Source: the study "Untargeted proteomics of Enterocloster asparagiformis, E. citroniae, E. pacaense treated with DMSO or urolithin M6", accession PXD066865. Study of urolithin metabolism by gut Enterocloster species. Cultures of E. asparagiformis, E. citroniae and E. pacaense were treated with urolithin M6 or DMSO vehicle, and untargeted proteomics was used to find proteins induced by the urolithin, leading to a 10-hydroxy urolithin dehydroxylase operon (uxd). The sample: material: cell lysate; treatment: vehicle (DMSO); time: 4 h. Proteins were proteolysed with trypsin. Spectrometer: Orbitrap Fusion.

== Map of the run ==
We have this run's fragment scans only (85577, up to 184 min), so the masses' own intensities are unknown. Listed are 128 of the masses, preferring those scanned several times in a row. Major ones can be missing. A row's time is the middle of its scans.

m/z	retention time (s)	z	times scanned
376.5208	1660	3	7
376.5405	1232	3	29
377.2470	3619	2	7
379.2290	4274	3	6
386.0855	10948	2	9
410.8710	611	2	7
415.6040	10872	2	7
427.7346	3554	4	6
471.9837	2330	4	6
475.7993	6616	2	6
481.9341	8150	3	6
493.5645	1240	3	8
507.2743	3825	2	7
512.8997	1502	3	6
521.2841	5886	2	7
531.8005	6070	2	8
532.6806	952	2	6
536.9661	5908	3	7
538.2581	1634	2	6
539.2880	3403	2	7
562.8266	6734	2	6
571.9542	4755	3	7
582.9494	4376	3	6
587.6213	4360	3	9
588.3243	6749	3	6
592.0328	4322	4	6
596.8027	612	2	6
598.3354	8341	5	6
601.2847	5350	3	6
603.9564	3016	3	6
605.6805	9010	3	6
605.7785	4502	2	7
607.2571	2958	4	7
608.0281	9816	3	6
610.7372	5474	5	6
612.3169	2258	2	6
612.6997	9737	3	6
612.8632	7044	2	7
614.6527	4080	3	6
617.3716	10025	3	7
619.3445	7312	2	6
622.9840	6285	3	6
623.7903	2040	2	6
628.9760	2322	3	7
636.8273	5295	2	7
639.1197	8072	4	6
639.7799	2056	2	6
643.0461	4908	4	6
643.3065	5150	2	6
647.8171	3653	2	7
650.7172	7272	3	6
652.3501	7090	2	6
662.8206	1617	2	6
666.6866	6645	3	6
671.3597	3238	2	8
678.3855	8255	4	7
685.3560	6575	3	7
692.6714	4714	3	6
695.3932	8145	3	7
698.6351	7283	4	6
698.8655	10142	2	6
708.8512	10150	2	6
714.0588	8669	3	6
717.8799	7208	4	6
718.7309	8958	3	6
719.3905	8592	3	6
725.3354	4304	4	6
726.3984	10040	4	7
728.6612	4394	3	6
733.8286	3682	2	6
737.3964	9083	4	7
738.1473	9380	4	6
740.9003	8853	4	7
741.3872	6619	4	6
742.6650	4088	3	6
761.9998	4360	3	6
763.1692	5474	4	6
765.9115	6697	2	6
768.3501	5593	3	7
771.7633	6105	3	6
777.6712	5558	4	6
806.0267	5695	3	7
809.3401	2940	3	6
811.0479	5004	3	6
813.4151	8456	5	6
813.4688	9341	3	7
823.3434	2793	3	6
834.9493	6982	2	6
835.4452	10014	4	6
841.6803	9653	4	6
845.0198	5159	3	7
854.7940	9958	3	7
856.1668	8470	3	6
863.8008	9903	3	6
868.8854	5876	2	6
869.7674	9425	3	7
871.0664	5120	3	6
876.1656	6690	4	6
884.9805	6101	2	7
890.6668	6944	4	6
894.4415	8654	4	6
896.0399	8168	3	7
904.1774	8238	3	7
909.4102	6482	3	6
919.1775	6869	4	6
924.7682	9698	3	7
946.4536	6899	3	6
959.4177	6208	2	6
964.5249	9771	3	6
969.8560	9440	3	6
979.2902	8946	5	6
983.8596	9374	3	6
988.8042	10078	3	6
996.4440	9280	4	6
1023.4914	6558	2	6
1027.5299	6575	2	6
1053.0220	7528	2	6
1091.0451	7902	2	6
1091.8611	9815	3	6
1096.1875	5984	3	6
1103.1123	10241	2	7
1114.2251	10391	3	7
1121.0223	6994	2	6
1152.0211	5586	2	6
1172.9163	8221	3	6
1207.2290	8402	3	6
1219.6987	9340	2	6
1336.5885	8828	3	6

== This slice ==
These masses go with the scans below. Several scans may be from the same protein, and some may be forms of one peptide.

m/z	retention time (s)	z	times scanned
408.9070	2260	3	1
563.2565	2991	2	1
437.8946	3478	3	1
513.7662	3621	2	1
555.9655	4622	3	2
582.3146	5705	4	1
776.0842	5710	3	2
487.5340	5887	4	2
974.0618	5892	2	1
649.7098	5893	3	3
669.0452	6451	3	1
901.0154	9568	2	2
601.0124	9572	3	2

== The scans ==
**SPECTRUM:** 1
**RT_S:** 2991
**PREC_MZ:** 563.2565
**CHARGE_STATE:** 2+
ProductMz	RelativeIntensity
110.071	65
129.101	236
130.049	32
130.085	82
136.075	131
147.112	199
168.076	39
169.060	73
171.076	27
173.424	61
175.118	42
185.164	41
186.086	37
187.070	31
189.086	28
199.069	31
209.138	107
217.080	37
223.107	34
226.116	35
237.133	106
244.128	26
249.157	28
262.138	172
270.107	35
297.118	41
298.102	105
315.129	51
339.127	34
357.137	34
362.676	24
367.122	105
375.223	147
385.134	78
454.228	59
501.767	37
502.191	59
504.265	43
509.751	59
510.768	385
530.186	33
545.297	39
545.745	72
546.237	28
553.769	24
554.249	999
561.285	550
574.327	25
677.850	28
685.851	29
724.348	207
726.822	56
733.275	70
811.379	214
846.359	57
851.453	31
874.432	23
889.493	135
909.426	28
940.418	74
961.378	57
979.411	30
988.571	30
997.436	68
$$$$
Leading candidate: QGESYGELDK
P(correct): 0.99
Ion assignments:
y1-18: 129.101
y1-17: 130.085
Imm-Y: 136.075
y1: 147.112
b2-18: 168.076
b2-17: 169.060
b2: 186.086
int(GE): 187.070
int(ES-28): 189.086
int(ES-18): 199.069
int(ES): 217.080
y2-18: 244.128
y2: 262.138
b3-18: 297.118
b3-17: 298.102
b3: 315.129
y6^2: 362.676
y3: 375.223
b4-17: 385.134
y4: 504.265
p-18^2: 554.249
y5: 561.285
y6: 724.348
b7-18: 733.275
y7: 811.379
b8-18: 846.359
y8: 940.418
b9-18: 961.378
y9: 997.436

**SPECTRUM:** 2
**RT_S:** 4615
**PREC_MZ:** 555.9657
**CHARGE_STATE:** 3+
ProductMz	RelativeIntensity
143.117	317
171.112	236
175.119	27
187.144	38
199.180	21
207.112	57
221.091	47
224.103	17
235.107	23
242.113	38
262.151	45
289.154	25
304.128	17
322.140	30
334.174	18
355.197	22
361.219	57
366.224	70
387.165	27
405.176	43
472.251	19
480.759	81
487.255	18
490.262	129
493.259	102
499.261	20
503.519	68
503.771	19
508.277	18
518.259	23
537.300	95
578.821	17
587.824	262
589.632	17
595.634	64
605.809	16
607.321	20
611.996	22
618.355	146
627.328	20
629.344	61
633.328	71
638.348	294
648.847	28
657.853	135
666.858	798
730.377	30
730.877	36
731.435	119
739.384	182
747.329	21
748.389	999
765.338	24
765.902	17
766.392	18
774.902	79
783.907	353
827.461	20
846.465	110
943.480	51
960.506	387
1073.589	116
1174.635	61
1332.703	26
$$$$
Leading candidate: VAYGTTINDIKEVSR
P(correct): 0.99
Ion assignments:
a2: 143.117
b2: 171.112
y1: 175.119
int(AY-28): 207.112
int(YG): 221.091
int(AY): 235.107
y2: 262.151
int(YGT-18): 304.128
int(YGT): 322.140
b3: 334.174
y3: 361.219
y6^2: 366.224
y4-18: 472.251
y8^2: 480.759
y4: 490.262
y13^3: 499.261
y9^2: 537.300
y10-18^2: 578.821
y10^2: 587.824
y5: 618.355
y11-18^2: 629.344
y11^2: 638.348
y12-18^2: 657.853
y12^2: 666.858
y6: 731.435
y13-18^2: 739.384
y13^2: 748.389
y14-18^2: 774.902
y14^2: 783.907
y7: 846.465
y8-17: 943.480
y8: 960.506
y9: 1073.589
y10: 1174.635
y12: 1332.703

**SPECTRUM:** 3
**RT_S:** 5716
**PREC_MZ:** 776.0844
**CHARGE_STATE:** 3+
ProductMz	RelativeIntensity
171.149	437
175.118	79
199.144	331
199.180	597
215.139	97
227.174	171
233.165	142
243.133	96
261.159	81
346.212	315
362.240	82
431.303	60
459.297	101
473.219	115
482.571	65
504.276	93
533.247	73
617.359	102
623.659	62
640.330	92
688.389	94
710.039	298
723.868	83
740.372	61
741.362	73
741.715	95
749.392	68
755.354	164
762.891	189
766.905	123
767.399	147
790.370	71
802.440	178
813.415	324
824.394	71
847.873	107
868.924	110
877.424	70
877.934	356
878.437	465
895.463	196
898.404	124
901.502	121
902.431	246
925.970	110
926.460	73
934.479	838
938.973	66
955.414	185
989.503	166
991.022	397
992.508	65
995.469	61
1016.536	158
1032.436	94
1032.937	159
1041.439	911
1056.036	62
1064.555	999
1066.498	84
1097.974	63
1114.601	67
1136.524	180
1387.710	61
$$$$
Leading candidate: VVFIIETHNEKDVNALETVR
P(correct): 0.99
Ion assignments:
a2: 171.149
y1: 175.118
b2: 199.144
int(II-28): 199.180
int(IE-28): 215.139
int(II): 227.174
int(FI-28): 233.165
int(IE): 243.133
int(FI): 261.159
b3: 346.212
a4: 431.303
b4: 459.297
y4: 504.276
y5: 617.359
y18^3: 710.039
y13^2: 762.891
y7: 802.440
y14^2: 813.415
y15-18^2: 868.924
y15^2: 877.934
y15^2 iso1: 878.437
y8: 901.502
y16-17^2: 925.970
y16^2: 934.479
y17^2: 991.022
y9: 1016.536
y18-17^2: 1056.036
y18^2: 1064.555
y12: 1387.710

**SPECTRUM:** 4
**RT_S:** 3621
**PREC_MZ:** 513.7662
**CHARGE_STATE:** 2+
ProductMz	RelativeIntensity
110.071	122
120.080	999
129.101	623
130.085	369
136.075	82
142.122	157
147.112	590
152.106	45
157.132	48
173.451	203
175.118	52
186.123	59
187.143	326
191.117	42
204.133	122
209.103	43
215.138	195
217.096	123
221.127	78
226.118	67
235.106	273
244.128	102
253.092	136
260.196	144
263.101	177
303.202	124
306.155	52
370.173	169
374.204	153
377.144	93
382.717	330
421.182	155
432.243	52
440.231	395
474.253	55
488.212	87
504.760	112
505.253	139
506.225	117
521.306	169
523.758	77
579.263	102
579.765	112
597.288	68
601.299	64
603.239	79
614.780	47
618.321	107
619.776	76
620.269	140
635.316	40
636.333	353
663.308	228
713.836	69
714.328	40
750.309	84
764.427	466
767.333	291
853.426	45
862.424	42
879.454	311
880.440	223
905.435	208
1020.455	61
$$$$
Leading candidate: FDKDNFIK
P(correct): 0.99
Ion assignments:
Imm-F: 120.080
y1-18: 129.101
y1-17: 130.085
y1: 147.112
a2: 235.106
int(DK): 244.128
y2: 260.196
b2: 263.101
y6-17^2: 374.204
int(DNF): 377.144
y6^2: 382.717
y7^2: 440.231
b4-18: 488.212
p-18^2: 504.760
p-17^2: 505.253
b4: 506.225
y4: 521.306
b5-17: 603.239
y5-18: 618.321
b5: 620.269
y5: 636.333
b6-17: 750.309
y6: 764.427
b6: 767.333
y7: 879.454

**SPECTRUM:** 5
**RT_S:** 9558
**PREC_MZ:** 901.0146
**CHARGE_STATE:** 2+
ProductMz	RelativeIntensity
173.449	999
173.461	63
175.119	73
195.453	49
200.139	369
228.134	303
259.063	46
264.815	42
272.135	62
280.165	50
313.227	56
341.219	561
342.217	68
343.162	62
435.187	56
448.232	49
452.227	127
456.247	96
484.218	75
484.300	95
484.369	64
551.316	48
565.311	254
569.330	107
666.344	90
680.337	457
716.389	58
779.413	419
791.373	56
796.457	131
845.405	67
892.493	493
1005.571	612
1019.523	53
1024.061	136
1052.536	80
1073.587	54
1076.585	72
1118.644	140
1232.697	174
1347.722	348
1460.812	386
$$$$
Leading candidate: NLLLDNLLLVDIYNR
P(correct): 0.99
Ion assignments:
y1: 175.119
a2: 200.139
b2: 228.134
y2-17: 272.135
a3: 313.227
b3: 341.219
int(LDN): 343.162
y3: 452.227
int(LLDN): 456.247
b5-18: 551.316
y4: 565.311
b5: 569.330
b6-17: 666.344
y5: 680.337
y6: 779.413
b7: 796.457
y7: 892.493
y8: 1005.571
y9: 1118.644
y10: 1232.697
y11: 1347.722
y12: 1460.812

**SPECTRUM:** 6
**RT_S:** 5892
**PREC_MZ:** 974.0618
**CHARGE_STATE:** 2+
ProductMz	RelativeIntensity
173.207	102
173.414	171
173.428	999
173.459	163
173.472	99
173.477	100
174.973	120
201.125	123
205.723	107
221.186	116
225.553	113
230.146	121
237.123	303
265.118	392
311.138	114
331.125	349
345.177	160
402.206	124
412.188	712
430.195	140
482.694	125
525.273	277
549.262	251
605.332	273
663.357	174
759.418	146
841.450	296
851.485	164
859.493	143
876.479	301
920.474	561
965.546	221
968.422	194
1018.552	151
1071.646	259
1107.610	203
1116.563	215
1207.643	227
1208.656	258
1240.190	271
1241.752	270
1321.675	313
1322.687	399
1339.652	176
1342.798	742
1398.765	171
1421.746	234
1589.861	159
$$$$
Leading candidate: TKDFITAVDEKNIILVK
P(correct): 0.90
Ion assignments:
b3: 345.177
b5: 605.332
b15^2: 851.485
y15^2: 859.493
b8: 876.479
p-17^2: 965.546
y9: 1071.646
y11: 1241.752
y12: 1342.798

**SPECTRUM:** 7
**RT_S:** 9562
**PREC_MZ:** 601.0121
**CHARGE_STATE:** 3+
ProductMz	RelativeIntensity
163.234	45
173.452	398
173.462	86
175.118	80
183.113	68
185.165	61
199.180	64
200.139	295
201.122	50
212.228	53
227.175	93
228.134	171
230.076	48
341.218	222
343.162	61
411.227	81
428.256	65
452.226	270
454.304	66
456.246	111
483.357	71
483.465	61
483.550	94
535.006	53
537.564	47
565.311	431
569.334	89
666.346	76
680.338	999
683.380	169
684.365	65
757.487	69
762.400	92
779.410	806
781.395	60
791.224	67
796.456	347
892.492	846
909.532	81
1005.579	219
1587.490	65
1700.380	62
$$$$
Same neutral mass as scan 5, in a different charge state and at about the same time. The peaks in common include that scan's b7, y1, y3, y4, y5, y6, y7 and y8.
Leading candidate: NLLLDNLLLVDIYNR
P(correct): 0.99
Ion assignments:
y1: 175.118
int(LL-28): 199.180
a2: 200.139
int(LL): 227.175
b2: 228.134
int(DN): 230.076
b3: 341.218
int(LDN): 343.162
y3: 452.226
b4: 454.304
int(LLDN): 456.246
y4: 565.311
b5: 569.334
b6-17: 666.346
y5: 680.338
b6: 683.380
y6: 779.410
b7: 796.456
y7: 892.492
b8: 909.532
y8: 1005.579

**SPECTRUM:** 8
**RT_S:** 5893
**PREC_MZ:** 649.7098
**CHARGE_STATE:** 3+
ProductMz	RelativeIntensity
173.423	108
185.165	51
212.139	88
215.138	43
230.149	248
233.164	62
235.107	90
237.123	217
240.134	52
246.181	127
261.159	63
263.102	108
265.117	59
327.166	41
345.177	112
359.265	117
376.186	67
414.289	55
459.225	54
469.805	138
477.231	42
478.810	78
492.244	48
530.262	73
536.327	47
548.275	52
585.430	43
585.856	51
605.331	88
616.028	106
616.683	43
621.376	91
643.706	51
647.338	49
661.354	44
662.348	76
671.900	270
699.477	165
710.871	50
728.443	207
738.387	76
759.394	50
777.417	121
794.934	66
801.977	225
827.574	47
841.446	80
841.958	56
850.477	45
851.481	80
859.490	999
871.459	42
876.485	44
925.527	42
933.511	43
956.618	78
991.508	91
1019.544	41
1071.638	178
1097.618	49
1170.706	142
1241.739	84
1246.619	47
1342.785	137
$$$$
Same neutral mass as scan 6, at another charge and at about the same time. Recurring here: that scan's b3, b5, b8, b15^2, y9, y11, y12 and y15^2.
Leading candidate: TKDFITAVDEKNIILVK
P(correct): 0.99
Ion assignments:
b2-18: 212.139
int(IT): 215.138
b2: 230.149
int(FI-28): 233.164
int(DF-28): 235.107
y2: 246.181
int(FI): 261.159
int(DF): 263.102
b3-18: 327.166
b3: 345.177
y3: 359.265
int(DFI): 376.186
y7^2: 414.289
y8-18^2: 469.805
int(DFIT): 477.231
y8^2: 478.810
b4: 492.244
y9^2: 536.327
y5: 585.430
y10^2: 585.856
b5: 605.331
y16^3: 616.028
y11^2: 621.376
p-18^3: 643.706
y12^2: 671.900
y6: 699.477
y13^2: 728.443
b13^2: 738.387
b7-18: 759.394
b7: 777.417
b14^2: 794.934
y14^2: 801.977
y7: 827.574
y15-18^2: 850.477
b15^2: 851.481
y15^2: 859.490
b8: 876.485
y8: 956.618
b9: 991.508
y9: 1071.638
y10: 1170.706
y11: 1241.739
y12: 1342.785

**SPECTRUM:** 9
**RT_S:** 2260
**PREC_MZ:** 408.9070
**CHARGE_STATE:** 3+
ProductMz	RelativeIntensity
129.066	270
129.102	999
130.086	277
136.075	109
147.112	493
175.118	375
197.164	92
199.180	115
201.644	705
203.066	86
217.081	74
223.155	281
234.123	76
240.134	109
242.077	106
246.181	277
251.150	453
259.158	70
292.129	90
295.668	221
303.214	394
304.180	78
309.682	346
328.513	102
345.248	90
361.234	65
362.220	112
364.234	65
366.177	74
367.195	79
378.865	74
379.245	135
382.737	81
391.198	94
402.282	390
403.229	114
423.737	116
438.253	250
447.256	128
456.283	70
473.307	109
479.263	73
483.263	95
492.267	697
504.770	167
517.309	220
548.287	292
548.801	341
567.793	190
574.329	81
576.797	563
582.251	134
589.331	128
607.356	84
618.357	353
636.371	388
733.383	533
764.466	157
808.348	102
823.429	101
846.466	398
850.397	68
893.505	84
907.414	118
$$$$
Leading candidate: KLHIDTDVKR
P(correct): 0.99
Ion assignments:
y1: 175.118
y3^2: 201.644
int(DT): 217.081
int(LH-28): 223.155
int(LH): 251.150
y4^2: 259.158
b5-17^2: 295.668
y2: 303.214
b5^2: 304.180
y5^2: 309.682
y8^3: 328.513
b3-18: 361.234
b3-17: 362.220
int(LHI): 364.234
int(HID): 366.177
y6^2: 367.195
b3: 379.245
y3: 402.282
p-17^3: 403.229
y7^2: 423.737
int(LHID): 479.263
y8-18^2: 483.263
y8^2: 492.267
y4: 517.309
b5: 607.356
y5: 618.357
y6: 733.383
b7: 823.429
y7: 846.466

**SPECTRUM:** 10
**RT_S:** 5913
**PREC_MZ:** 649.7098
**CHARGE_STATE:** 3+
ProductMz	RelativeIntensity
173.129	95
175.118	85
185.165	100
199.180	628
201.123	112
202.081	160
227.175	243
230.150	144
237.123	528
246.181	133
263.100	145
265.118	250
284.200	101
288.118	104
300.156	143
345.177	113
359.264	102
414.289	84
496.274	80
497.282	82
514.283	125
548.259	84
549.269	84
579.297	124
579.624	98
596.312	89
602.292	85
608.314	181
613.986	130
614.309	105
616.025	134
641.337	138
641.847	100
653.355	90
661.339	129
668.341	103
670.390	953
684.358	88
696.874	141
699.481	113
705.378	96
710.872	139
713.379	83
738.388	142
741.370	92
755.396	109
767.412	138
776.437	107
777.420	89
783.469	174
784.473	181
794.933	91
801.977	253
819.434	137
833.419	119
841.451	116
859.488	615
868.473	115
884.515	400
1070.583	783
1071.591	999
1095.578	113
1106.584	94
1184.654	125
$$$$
The same precursor as scan 8 and at about the same time. The peaks in common include scan 8's b14^2, y2, y3, y6, y7^2, y14^2, y15^2 and y16^3.
Leading candidate: TKDFITAVDEKNIILVK
P(correct): 0.99
Ion assignments:
b2: 230.150
y2: 246.181
b3: 345.177
y3: 359.264
y7^2: 414.289
y16^3: 616.025
y6: 699.481
b13^2: 738.388
b7: 777.420
b14^2: 794.933
y14^2: 801.977
y15^2: 859.488

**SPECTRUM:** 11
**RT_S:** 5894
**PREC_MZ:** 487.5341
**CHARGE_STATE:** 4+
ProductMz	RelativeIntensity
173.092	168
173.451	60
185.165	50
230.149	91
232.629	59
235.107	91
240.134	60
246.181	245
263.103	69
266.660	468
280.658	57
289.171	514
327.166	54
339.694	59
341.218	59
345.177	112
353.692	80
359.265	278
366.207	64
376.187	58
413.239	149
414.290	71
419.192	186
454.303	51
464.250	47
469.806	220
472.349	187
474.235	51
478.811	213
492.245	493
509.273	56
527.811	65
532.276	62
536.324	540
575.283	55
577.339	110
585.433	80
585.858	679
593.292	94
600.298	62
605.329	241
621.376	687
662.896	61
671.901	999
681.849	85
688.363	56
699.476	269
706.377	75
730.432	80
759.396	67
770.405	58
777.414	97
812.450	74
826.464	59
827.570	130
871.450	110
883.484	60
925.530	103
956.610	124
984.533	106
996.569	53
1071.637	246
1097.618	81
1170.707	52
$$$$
Same neutral mass as scan 8, in a different charge state and at about the same time. The peaks in common include scan 8's y8, y8^2, y9, y9^2, y10, y10^2, y11^2 and y12^2.
Leading candidate: TKDFITAVDEKNIILVK
P(correct): 0.99
Ion assignments:
b3^2: 173.092
b2: 230.149
int(DF-28): 235.107
y2: 246.181
int(DF): 263.103
b3-18: 327.166
int(NII): 341.218
b3: 345.177
b6^2: 353.692
y3: 359.265
int(DFI): 376.187
y7^2: 414.290
int(NIIL): 454.303
a4: 464.250
y8-18^2: 469.806
y4: 472.349
b4-18: 474.235
y8^2: 478.811
b4: 492.245
y9-17^2: 527.811
y9^2: 536.324
y10-17^2: 577.339
y5: 585.433
y10^2: 585.858
b5: 605.329
y11^2: 621.376
y12-18^2: 662.896
y12^2: 671.901
b12^2: 681.849
b6-18: 688.363
y6: 699.476
b6: 706.377
b7-18: 759.396
b7: 777.414
y7: 827.570
y8: 956.610
y9: 1071.637
y10: 1170.707

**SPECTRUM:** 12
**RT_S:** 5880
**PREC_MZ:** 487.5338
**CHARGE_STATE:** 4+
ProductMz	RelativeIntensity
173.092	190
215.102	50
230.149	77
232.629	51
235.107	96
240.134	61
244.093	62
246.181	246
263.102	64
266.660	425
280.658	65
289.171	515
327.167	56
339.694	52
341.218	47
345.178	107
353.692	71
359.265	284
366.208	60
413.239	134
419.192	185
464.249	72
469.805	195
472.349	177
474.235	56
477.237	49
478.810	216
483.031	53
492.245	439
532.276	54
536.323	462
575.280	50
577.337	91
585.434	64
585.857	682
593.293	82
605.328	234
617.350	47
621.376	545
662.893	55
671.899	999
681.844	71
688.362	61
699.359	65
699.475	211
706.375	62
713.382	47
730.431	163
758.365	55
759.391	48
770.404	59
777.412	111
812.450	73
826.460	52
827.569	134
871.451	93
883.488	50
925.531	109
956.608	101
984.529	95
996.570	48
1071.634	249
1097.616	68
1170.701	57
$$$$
Same precursor as scan 11 and at about the same time. Recurring here: scan 11's y8, y8^2, y9, y9^2, y10, y10^2, y11^2 and y12^2.
Leading candidate: TKDFITAVDEKNIILVK
P(correct): 0.99
Ion assignments:
b3^2: 173.092
int(VD): 215.102
b2: 230.149
int(DF-28): 235.107
y2: 246.181
int(DF): 263.102
b3-18: 327.167
int(NII): 341.218
b3: 345.178
b6^2: 353.692
y3: 359.265
a4: 464.249
y8-18^2: 469.805
y4: 472.349
b4-18: 474.235
y8^2: 478.810
p-18^4: 483.031
b4: 492.245
y9^2: 536.323
a5: 577.337
y5: 585.434
y10^2: 585.857
b5: 605.328
y11^2: 621.376
y12-18^2: 662.893
y12^2: 671.899
b12^2: 681.844
b6-18: 688.362
y6: 699.475
b6: 706.375
b7: 777.412
y7: 827.569
y8: 956.608
y9: 1071.634
y10: 1170.701

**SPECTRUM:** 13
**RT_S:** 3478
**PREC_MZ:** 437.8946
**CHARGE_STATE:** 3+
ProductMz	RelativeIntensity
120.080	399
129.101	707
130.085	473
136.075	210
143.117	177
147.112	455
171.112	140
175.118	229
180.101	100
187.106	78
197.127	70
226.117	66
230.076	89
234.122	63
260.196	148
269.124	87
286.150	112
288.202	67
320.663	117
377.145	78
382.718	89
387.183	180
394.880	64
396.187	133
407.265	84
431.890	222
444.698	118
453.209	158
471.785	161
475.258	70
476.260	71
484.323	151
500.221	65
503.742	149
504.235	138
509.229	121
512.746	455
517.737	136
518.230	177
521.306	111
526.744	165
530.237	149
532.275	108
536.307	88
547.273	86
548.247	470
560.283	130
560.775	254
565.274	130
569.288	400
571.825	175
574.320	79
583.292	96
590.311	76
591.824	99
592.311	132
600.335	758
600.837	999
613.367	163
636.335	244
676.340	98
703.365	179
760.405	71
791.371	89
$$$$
Against scan 4, this peptide measures about 285.14 Da heavier. Recurring here: that scan's y1, y2, y4, y5 and y6^2. Moved by the same mass: that scan's b2 to 548.247 (b4 here), b4 to 791.371 (b6 here).
Leading candidate: ERFDKDNFIK
P(correct): 0.99
Ion assignments:
Imm-F: 120.080
y1-18: 129.101
y1-17: 130.085
y1: 147.112
y2: 260.196
b2-17: 269.124
b2: 286.150
int(DNF): 377.145
y6^2: 382.718
b6-18^2: 387.183
y9^3: 394.880
b6^2: 396.187
y3: 407.265
p-18^3: 431.890
b7-17^2: 444.698
b7^2: 453.209
b8-18^2: 517.737
b8-17^2: 518.230
y4: 521.306
b8^2: 526.744
b4-18: 530.237
b4: 548.247
b9^2: 583.292
y9^2: 591.824
y5: 636.335
b5: 676.340
b6: 791.371

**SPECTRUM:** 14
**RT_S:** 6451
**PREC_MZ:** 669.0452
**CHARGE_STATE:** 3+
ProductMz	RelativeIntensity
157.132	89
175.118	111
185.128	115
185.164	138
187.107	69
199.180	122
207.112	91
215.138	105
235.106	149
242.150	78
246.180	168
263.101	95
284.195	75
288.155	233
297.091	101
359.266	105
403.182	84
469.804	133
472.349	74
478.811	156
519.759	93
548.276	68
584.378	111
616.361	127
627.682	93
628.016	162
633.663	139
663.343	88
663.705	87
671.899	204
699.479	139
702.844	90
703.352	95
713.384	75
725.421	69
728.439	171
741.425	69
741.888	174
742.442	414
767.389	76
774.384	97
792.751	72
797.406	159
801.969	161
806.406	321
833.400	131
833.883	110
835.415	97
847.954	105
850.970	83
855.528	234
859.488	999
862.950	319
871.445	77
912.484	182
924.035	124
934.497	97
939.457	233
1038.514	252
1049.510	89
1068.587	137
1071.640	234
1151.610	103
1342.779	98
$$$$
Compared with scan 6, the neutral mass is about 58.00 Da heavier. Recurring here: that scan's y9, y12 and y15^2. Moved by the same mass: that scan's b3 to 403.182, b5 to 663.343, b8 to 934.497.
Leading candidate: TK[Carboxymethyl]DFITAVDEKNIILVK
P(correct): 0.75
Ion assignments:
y2: 246.180
b2: 288.155
y3: 359.266
b3: 403.182
y8-18^2: 469.804
y4: 472.349
y8^2: 478.811
b5: 663.343
y12^2: 671.899
y6: 699.479
y13^2: 728.439
b13^2: 767.389
y14^2: 801.969
b7: 835.415
y15-17^2: 850.970
y15^2: 859.488
b8: 934.497
b9: 1049.510
y9: 1071.640
y12: 1342.779

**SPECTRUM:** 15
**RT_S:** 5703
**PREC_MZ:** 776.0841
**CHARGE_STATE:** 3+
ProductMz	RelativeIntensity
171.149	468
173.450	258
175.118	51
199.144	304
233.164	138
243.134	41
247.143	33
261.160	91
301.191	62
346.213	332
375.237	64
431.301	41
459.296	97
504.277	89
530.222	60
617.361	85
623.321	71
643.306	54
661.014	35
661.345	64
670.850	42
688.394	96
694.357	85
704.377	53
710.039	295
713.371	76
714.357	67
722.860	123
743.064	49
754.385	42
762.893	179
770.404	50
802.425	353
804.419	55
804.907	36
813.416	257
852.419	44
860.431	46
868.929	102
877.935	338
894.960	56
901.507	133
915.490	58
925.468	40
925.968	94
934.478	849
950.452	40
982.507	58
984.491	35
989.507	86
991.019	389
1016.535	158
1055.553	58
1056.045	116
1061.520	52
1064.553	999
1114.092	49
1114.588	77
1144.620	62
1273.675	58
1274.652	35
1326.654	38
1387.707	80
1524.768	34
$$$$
The same precursor as scan 3 and at about the same time. Recurring here: that scan's y9, y12, y14^2, y15^2, y16^2, y17^2, y18^2 and y18^3.
Leading candidate: VVFIIETHNEKDVNALETVR
P(correct): 0.99
Ion assignments:
a2: 171.149
y1: 175.118
b2: 199.144
int(FI-28): 233.164
int(IE): 243.134
int(VF): 247.143
int(FI): 261.160
b3: 346.213
y3: 375.237
a4: 431.301
b4: 459.296
y4: 504.277
y5: 617.361
y17^3: 661.014
y17^3 iso1: 661.345
y6: 688.394
y12^2: 694.357
y18^3: 710.039
b12^2: 713.371
y19^3: 743.064
b13-17^2: 754.385
p-17^3: 770.404
y14-18^2: 804.419
y14-17^2: 804.907
y14^2: 813.416
y15-18^2: 868.929
y15^2: 877.935
y8: 901.507
y16-18^2: 925.468
y16-17^2: 925.968
y16^2: 934.478
y17-17^2: 982.507
y17^2: 991.019
y9: 1016.535
y18-18^2: 1055.553
y18-17^2: 1056.045
y18^2: 1064.553
y19^2: 1114.092
y19^2 iso1: 1114.588
y10: 1144.620
y11: 1273.675
y12: 1387.707
y13: 1524.768

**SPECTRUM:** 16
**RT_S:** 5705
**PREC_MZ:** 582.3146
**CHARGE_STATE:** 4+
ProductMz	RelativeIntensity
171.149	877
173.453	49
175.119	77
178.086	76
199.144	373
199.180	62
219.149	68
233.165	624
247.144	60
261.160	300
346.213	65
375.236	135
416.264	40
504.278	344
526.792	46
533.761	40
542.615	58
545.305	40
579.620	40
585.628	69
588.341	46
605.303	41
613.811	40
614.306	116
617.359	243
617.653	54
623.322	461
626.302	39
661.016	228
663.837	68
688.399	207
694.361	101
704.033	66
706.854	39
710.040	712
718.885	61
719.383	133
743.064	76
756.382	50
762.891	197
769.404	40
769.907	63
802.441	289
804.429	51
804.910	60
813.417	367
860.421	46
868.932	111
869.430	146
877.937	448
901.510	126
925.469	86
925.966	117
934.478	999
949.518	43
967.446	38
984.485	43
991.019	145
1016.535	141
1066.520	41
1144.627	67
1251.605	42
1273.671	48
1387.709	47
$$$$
The same neutral mass as scan 15, in a different charge state and at about the same time. The peaks in common include that scan's y12^2, y14^2, y15^2, y16^2, y17^2, y17^3, y18^3 and y19^3.
Leading candidate: VVFIIETHNEKDVNALETVR
P(correct): 0.99
Ion assignments:
a2: 171.149
y1: 175.119
b2: 199.144
int(VF-28): 219.149
int(FI-28): 233.165
int(VF): 247.144
int(FI): 261.160
b3: 346.213
y3: 375.236
y4: 504.278
y14^3: 542.615
y15^3: 585.628
y5: 617.359
y16^3: 623.322
y17^3: 661.016
y6: 688.399
y12^2: 694.361
y18^3: 710.040
y19^3: 743.064
y7: 802.441
y14-17^2: 804.910
y14^2: 813.417
y15-18^2: 868.932
y15-17^2: 869.430
y15^2: 877.937
y8: 901.510
y16-18^2: 925.469
y16-17^2: 925.966
y16^2: 934.478
y17^2: 991.019
y9: 1016.535
y10: 1144.627
y11: 1273.671
y12: 1387.709

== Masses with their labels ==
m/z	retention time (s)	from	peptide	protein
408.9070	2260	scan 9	KLHIDTDVKR	Carbohydrate diacid regulator (A0A3E2V2S2)
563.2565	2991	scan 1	QGESYGELDK	Carbohydrate diacid regulator (A0A3E2V2S2)
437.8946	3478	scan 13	ERFDKDNFIK	Carbohydrate diacid regulator (A0A3E2V2S2)
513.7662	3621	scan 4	FDKDNFIK	Carbohydrate diacid regulator (A0A3E2V2S2)
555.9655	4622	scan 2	VAYGTTINDIKEVSR	Carbohydrate diacid regulator (A0A3E2V2S2)
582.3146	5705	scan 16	VVFIIETHNEKDVNALETVR	Carbohydrate diacid regulator (A0A3E2V2S2)
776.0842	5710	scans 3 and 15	VVFIIETHNEKDVNALETVR	Carbohydrate diacid regulator (A0A3E2V2S2)
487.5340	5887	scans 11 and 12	TKDFITAVDEKNIILVK	Carbohydrate diacid regulator (A0A3E2V2S2)
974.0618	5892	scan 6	TKDFITAVDEKNIILVK	Carbohydrate diacid regulator (A0A3E2V2S2)
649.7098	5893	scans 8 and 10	TKDFITAVDEKNIILVK	Carbohydrate diacid regulator (A0A3E2V2S2)
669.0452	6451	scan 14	TK[Carboxymethyl]DFITAVDEKNIILVK (uncertain)	Carbohydrate diacid regulator (A0A3E2V2S2), if the peptide is right
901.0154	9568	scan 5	NLLLDNLLLVDIYNR	Carbohydrate diacid regulator (A0A3E2V2S2)
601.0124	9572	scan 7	NLLLDNLLLVDIYNR	Carbohydrate diacid regulator (A0A3E2V2S2)

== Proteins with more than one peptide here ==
- Scans 1, 2, 3, 4, 5, 6, 7, 8, 9, 10, 11, 12, 13, 15 and 16: 8 peptides of Carbohydrate diacid regulator (ABID13_000391, A0A3E2V2S2, Enterocloster citroniae). These scans cover residues 106-130, 133-162, 169-185, 189-198 and 217-231 of its 362 residues. Scan 14 may belong here too.